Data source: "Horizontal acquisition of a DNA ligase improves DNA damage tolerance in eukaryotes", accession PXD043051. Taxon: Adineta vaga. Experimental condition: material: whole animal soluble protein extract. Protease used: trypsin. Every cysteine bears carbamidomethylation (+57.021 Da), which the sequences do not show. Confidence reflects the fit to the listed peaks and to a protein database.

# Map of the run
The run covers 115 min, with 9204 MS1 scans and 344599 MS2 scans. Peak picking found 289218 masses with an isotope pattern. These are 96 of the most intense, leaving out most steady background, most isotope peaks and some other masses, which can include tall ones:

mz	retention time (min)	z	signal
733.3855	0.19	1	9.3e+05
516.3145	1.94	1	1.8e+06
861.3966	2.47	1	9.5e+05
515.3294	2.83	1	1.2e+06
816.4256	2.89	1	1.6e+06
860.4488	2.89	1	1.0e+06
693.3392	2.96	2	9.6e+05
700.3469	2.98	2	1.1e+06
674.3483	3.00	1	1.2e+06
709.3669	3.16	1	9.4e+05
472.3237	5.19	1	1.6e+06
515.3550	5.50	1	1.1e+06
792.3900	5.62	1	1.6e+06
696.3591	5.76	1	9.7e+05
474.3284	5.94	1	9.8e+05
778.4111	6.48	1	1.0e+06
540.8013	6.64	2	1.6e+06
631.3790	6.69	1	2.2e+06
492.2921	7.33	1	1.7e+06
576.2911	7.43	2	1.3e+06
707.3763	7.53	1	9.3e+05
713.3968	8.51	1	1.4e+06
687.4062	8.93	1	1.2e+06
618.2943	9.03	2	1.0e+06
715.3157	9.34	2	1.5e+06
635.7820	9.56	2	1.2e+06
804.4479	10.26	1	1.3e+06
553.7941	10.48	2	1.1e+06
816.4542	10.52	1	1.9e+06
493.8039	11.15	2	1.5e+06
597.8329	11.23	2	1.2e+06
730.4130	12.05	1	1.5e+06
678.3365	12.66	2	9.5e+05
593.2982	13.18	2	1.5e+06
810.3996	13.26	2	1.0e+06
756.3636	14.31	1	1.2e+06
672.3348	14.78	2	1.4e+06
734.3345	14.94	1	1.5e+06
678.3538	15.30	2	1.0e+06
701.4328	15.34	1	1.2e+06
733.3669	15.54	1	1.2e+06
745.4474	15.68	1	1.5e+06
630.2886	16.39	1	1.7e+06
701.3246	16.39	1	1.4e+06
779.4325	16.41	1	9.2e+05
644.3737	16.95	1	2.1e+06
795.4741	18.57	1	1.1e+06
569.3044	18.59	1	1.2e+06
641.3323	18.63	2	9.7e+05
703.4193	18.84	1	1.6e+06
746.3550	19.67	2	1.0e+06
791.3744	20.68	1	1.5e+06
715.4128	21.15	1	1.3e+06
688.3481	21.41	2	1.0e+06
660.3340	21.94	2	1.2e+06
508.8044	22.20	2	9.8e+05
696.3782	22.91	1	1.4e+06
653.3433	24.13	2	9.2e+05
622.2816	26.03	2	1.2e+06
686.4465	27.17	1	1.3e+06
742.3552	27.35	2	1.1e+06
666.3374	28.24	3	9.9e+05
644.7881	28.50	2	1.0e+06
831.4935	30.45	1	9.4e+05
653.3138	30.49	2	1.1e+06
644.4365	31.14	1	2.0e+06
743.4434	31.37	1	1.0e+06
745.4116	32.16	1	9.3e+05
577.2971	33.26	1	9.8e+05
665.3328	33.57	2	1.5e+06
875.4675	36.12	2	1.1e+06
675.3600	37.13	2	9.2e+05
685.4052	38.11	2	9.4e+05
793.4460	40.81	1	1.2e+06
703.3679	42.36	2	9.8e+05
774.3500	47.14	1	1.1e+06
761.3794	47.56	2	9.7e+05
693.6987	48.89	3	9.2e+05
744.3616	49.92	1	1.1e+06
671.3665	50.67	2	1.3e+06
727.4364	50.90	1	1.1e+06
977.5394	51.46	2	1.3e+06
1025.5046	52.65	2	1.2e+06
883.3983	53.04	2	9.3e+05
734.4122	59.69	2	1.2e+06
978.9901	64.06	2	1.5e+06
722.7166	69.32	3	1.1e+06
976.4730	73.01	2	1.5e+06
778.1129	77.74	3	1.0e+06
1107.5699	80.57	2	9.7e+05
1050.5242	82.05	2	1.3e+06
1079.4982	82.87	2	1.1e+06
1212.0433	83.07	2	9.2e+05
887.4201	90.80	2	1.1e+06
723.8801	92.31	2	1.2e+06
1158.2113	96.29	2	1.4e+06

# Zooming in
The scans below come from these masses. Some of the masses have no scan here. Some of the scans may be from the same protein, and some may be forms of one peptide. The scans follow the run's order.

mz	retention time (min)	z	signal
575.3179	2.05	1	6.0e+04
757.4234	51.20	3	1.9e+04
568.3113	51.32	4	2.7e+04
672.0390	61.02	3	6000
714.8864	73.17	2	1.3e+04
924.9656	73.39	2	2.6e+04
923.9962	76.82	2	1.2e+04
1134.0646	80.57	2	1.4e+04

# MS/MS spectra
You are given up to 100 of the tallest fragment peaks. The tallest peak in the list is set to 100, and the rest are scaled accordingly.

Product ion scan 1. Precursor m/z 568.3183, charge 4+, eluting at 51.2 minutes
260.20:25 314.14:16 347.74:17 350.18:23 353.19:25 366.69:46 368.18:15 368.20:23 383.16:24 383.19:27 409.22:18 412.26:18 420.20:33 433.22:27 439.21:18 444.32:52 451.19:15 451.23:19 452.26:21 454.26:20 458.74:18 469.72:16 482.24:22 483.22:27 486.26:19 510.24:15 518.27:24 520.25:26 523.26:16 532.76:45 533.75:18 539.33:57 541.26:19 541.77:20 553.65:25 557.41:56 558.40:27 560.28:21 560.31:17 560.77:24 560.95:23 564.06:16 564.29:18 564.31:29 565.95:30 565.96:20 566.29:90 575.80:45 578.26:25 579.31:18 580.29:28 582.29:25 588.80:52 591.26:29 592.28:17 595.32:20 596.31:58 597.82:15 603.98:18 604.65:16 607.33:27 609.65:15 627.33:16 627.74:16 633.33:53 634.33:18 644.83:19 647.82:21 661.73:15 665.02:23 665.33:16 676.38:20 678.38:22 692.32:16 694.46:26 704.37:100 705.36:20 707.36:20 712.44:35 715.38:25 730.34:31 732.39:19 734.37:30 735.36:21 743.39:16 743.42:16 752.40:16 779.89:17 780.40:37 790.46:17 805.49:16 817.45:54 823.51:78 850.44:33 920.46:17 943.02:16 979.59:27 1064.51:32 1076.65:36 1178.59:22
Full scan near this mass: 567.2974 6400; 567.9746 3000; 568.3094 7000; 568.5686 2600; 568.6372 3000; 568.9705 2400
Proposed sequence: QKQDIHSTE(me)LPGVEHLAILK (40%)
Fragment annotation: 260.20: y2, 347.74: y6++, 366.69: b6-H2O++, 368.20: b3-NH3, 383.19: int. PGVE, 412.26: y7++, 444.32: y4, 451.23: int. EHLA, 482.24: b4-H2O, 483.22: b4-NH3, 520.25: int. PGVEH, 532.76: b9-NH3++, 541.26: b9++, 541.77: b9++ 13C, 557.41: y5, 564.06: p-NH3++++, 564.31: p-NH3++++ 13C, 588.80: b10-H2O++, 595.32: b5-H2O, 596.31: b5-NH3, 609.65: b16+++, 633.33: b17+++, 694.46: y6, 715.38: b13-H2O++, 732.39: b6-H2O, 779.89: b14-H2O++, 780.40: b14-NH3++, 805.49: y7-H2O, 823.51: y7, 920.46: b8-H2O, 979.59: y9, 1064.51: b9-NH3, 1076.65: y10

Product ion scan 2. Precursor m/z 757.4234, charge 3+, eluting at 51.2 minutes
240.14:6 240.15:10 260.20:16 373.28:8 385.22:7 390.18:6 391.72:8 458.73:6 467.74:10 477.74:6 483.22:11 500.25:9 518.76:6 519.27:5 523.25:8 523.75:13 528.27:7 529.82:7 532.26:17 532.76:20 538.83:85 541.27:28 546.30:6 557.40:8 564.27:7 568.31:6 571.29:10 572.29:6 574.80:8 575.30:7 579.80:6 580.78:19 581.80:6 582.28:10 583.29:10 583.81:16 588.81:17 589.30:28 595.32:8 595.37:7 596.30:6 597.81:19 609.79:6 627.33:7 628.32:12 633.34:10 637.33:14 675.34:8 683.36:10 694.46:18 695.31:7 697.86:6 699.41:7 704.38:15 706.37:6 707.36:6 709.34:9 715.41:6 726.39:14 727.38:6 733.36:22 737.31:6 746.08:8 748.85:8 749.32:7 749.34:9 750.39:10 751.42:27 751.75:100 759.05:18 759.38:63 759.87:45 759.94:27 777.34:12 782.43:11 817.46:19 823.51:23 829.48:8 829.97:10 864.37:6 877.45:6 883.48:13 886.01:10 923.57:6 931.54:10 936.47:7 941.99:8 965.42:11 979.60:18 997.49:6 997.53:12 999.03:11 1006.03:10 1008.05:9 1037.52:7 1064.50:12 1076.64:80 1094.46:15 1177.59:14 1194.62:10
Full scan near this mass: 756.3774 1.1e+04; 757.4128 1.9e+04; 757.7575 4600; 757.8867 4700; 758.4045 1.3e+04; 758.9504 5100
Proposed sequence: QKQDIHSTE(me)LPGVEHLAILK (85%)
Fragment annotation: 240.14: b2-NH3, 260.20: y2, 373.28: y3, 385.22: b3, 483.22: b4-NH3, 500.25: b4, 529.82: y10-H2O++, 532.26: b9-H2O++, 532.76: b9-NH3++, 538.83: y10++, 541.27: b9++, 557.40: y5, 588.81: b10-H2O++, 589.30: b10-NH3++, 595.32: b5-H2O, 595.37: y11++, 596.30: b5-NH3, 597.81: b10++, 633.34: int. PGVEHL, 637.33: b11-H2O++, 694.46: y6, 733.36: b6-NH3, 750.39: b6, 751.42: p-H2O+++, 751.75: p-NH3+++, 823.51: y7, 829.48: y15++, 886.01: y16++, 979.60: y9, 997.53: b18-NH3++, 999.03: y18-NH3++, 1006.03: b18++, 1064.50: b9-NH3, 1076.64: y10, 1177.59: b10-NH3, 1194.62: b10

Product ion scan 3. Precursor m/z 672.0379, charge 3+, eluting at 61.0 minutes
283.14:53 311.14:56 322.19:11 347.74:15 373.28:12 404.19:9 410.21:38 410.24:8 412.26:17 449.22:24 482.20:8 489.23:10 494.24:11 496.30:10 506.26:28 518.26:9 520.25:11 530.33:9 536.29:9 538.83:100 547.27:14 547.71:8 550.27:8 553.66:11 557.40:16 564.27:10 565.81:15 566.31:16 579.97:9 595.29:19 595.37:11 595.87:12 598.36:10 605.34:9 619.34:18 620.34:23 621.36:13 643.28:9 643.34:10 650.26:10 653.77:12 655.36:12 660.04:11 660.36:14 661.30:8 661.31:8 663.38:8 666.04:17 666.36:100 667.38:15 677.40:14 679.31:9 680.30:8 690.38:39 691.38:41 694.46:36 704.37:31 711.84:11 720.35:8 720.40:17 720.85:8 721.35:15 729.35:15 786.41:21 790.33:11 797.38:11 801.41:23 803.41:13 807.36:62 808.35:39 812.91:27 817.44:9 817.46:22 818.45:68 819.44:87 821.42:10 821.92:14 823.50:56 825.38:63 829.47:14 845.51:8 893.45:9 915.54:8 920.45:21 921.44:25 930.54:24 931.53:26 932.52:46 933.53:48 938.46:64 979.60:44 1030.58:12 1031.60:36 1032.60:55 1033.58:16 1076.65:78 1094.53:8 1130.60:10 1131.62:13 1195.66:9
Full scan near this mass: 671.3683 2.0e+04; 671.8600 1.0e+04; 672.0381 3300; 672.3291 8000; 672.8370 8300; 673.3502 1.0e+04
Proposed sequence: QDIHSTE(me)LPGVEHLAILK (30%) / QD(me)IHSTELPGVEHLAILK (20%)
The doubt is over which residue is modified.
Fragment annotation (best match): 322.19: int. HLA, 347.74: y6++, 373.28: y3, 404.19: b7-H2O++, 412.26: y7++, 494.24: b4, 518.26: b9++, 520.25: int. PGVEH, 538.83: y10++, 557.40: y5, 595.37: y11++, 595.87: y11++ 13C, 666.04: p-H2O+++, 666.36: p-NH3+++, 694.46: y6, 720.35: b13-H2O++, 720.85: b13-NH3++, 721.35: b13-NH3++ 13C, 729.35: b13++, 797.38: a7, 807.36: b7-H2O, 808.35: b7-NH3, 812.91: b15-NH3++, 821.42: b15++, 821.92: b15++ 13C, 823.50: y7, 825.38: b7, 829.47: y15++, 920.45: b8-H2O, 921.44: b8-NH3, 938.46: b8, 979.60: y9, 1076.65: y10

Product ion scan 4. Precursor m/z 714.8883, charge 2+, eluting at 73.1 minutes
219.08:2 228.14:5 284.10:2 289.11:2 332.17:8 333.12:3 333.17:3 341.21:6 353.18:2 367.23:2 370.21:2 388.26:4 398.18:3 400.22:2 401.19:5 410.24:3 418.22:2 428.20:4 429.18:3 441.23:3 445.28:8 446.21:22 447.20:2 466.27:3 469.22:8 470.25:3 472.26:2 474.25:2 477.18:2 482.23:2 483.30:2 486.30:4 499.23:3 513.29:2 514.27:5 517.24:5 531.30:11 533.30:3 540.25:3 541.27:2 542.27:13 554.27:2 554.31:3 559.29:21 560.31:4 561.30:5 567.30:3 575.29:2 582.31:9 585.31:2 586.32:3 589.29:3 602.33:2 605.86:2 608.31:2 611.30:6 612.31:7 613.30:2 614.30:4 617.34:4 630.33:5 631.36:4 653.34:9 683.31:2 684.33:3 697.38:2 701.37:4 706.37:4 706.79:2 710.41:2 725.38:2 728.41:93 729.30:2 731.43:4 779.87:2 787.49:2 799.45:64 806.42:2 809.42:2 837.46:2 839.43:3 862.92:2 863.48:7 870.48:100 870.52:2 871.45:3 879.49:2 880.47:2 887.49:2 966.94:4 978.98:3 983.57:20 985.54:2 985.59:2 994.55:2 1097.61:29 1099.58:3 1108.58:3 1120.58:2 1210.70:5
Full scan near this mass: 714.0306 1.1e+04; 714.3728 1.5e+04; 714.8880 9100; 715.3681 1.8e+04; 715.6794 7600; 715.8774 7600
Proposed sequence: SMINIAAPWGGAIK (99%)
Fragment annotation: 219.08: b2, 228.14: int. IN, 332.17: b3, 370.21: int. NIAA, 388.26: y4, 398.18: int. PWGG, 400.22: y8++, 418.22: a4, 428.20: b4-H2O, 429.18: b4-NH3, 445.28: y5, 446.21: b4, 469.22: int. PWGGA, 472.26: int. MINI, 531.30: a5, 542.27: b5-NH3, 559.29: b5, 582.31: int. PWGGAI, 605.86: y12++, 613.30: b6-NH3, 630.33: b6, 631.36: y6, 701.37: b7, 706.37: p-NH3++, 728.41: y7, 799.45: y8, 870.48: y9, 983.57: y10, 1097.61: y11, 1210.70: y12

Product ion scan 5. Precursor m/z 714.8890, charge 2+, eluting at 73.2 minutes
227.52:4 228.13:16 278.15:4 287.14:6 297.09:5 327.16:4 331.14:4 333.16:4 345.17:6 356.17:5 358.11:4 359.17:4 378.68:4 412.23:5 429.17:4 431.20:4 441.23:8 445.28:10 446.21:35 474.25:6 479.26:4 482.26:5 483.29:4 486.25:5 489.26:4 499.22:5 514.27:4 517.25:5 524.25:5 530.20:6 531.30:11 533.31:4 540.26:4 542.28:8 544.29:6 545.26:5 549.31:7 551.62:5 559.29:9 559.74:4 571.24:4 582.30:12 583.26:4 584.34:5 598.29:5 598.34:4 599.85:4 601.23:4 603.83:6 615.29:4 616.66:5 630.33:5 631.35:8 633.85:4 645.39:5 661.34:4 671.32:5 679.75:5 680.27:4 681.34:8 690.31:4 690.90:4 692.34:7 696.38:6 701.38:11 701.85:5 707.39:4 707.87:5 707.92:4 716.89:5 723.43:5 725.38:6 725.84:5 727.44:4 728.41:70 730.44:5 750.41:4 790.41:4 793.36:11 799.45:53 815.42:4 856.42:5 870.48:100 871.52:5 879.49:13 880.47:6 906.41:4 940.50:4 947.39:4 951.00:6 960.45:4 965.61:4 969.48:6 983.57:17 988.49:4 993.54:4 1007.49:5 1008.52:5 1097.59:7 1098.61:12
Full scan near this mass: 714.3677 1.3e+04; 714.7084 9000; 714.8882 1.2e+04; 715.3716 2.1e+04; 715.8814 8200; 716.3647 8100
The same precursor as scan 4 and at about the same time. Recurring here: that scan's b5, b6, y5, y6, y7, y8, y9 and y10.
Proposed sequence: SMINIAAPWGGAIK (99%)
Fragment annotation: 228.13: int. IN, 445.28: y5, 446.21: b4, 531.30: a5, 549.31: y11++, 559.29: b5, 582.30: int. PWGGAI, 630.33: b6, 631.35: y6, 728.41: y7, 799.45: y8, 870.48: y9, 983.57: y10

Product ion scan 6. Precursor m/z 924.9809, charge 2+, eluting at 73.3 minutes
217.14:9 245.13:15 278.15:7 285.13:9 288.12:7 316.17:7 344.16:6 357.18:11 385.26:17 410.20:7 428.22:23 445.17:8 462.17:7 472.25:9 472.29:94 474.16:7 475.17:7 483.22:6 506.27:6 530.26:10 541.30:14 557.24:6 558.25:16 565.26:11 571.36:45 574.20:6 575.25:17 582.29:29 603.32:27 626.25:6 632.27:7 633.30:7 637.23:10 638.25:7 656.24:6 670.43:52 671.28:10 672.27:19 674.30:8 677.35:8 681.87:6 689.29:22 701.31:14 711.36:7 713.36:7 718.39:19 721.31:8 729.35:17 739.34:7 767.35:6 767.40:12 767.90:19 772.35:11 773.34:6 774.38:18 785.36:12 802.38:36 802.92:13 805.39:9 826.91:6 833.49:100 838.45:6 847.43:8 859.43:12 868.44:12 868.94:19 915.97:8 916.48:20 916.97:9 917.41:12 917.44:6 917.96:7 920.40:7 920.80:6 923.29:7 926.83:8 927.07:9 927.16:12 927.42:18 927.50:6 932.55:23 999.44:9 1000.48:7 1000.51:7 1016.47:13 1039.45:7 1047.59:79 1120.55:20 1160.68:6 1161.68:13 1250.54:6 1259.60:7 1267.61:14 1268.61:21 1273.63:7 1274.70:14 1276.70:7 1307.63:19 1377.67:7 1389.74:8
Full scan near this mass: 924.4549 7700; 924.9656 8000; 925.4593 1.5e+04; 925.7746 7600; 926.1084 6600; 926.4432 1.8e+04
Proposed sequence: LMASGDNIDVYVVSPIR (99%)
Fragment annotation: 217.14: a2, 245.13: b2, 316.17: b3, 385.26: y3, 472.29: y4, 557.24: b6-H2O, 571.36: y5, 575.25: b6, 670.43: y6, 671.28: b7-H2O, 672.27: b7-NH3, 689.29: b7, 767.40: y14++, 767.90: y14++ 13C, 785.36: b8-NH3, 802.38: b8, 802.92: y15++, 833.49: y7, 859.43: y16-H2O++, 868.44: y16++, 868.94: y16++ 13C, 915.97: p-H2O++, 916.48: p-NH3++, 917.41: b9, 932.55: y8, 999.44: b10-NH3, 1016.47: b10, 1047.59: y9, 1160.68: y10, 1274.70: y11, 1377.67: b13, 1389.74: y12
Likely co-fragmented peptide: AQDPAVFSWEAQQIMK/2 at m/z 924.95, with 278.15: y2, 483.22: b5, 582.29: b6, 718.39: y6, 847.43: y7, 1120.55: y9, 1267.61: y10

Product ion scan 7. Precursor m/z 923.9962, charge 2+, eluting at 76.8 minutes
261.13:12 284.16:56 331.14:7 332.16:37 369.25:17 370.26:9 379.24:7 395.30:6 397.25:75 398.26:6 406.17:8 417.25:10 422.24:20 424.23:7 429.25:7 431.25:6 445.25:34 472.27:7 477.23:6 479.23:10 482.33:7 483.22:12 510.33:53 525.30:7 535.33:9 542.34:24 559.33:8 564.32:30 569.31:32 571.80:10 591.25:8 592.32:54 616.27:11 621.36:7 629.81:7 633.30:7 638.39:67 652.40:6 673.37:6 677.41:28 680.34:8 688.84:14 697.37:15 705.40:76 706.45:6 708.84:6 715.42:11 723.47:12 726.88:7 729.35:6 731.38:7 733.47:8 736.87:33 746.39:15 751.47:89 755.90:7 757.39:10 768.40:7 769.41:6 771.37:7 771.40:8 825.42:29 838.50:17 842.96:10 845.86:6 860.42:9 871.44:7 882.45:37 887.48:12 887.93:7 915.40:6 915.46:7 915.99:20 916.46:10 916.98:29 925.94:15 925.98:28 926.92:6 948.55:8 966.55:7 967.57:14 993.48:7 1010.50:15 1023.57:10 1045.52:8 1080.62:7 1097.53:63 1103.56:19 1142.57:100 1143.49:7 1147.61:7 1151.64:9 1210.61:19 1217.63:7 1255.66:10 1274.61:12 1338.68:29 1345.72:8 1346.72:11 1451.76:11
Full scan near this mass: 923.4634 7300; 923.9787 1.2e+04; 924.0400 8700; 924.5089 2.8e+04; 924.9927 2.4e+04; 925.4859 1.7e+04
Proposed sequence: YPAIFIPGNGGSQIWAR (60%)
Fragment annotation: 261.13: b2, 332.16: b3, 417.25: a4, 429.25: int. PAIF, 445.25: b4, 542.34: int. PAIFI, 564.32: a5, 571.80: y11++, 592.32: b5, 673.37: y5, 677.41: a6, 705.40: b6, 915.46: p-NH3++, 1045.52: y10, 1142.57: y11, 1255.66: y12
Likely co-fragmented peptide: SPVIIQISQGGAQFFAGK/2 at m/z 924.51, with 284.16: b3, 397.25: b4, 422.24: y4, 510.33: b5, 569.31: y5, 638.39: b6, 697.37: y6, 751.47: b7, 825.42: y8, 838.50: b8, 882.45: y9, 1010.50: y10, 1097.53: y11, 1151.64: b12, 1338.68: y13, 1451.76: y14

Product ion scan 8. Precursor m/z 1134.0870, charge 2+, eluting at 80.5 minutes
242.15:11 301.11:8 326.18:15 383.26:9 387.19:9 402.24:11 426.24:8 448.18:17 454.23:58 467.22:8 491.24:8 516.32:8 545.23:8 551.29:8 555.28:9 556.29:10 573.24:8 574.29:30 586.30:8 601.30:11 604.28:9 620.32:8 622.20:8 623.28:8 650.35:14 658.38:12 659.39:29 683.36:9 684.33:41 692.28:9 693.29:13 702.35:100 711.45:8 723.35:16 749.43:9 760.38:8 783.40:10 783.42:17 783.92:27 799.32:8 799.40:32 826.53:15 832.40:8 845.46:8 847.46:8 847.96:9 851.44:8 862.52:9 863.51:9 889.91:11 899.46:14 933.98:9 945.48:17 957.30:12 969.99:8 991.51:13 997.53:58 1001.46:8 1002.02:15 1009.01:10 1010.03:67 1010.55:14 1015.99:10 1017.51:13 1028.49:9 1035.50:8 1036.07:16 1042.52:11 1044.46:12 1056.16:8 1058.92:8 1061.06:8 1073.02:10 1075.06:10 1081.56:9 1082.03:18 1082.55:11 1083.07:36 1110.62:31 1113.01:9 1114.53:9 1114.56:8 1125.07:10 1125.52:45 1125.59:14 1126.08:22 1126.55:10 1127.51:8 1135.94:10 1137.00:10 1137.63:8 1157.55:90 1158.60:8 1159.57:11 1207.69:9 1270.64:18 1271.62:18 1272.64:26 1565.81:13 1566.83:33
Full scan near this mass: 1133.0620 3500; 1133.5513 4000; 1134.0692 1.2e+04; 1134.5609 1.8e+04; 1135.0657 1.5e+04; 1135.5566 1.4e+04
Proposed sequence: TFPDLQPVVLPDNGDGTVNIR (99%)
Fragment annotation: 402.24: y3, 454.23: int. PDLQ, 574.29: b5, 650.35: int. PDLQPV, 659.39: y6, 684.33: b6-H2O, 702.35: b6, 783.42: y15++, 783.92: y15++ 13C, 799.40: b7, 847.46: y16++, 847.96: y16++ 13C, 945.48: y9, 997.53: b9, 1010.03: y19++, 1075.06: y20-NH3++, 1110.62: b10, 1125.07: p-H2O++, 1125.59: p-NH3++, 1157.55: y11, 1207.69: b11, 1270.64: y12, 1565.81: y15

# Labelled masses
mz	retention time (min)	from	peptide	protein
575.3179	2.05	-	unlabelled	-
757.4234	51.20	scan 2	QKQDIHSTE(me)LPGVEHLAILK	Uncharacterized protein (A0A814KG19)
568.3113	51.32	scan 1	QKQDIHSTE(me)LPGVEHLAILK (only a guess)	Uncharacterized protein (A0A814KG19), if the peptide is right
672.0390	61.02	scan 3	QDIHSTE(me)LPGVEHLAILK (only a guess)	Uncharacterized protein (A0A814KG19), if the peptide is right
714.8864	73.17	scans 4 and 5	SMINIAAPWGGAIK	Uncharacterized protein (A0A814KG19)
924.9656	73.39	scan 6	LMASGDNIDVYVVSPIR	Uncharacterized protein (A0A814KG19)
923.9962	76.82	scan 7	YPAIFIPGNGGSQIWAR (uncertain)	Uncharacterized protein (A0A814KG19), if the peptide is right
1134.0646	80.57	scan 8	TFPDLQPVVLPDNGDGTVNIR	Uncharacterized protein (A0A814KG19)

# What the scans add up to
- Scans 2, 4, 5, 6 and 8: 4 peptides of Uncharacterized protein (EDS130_LOCUS14000, A0A814KG19, Adineta ricciae). These scans cover residues 209-222, 226-242, 335-355 and 367-386 of its 406 residues. Scans 1, 3 and 7 may belong here too.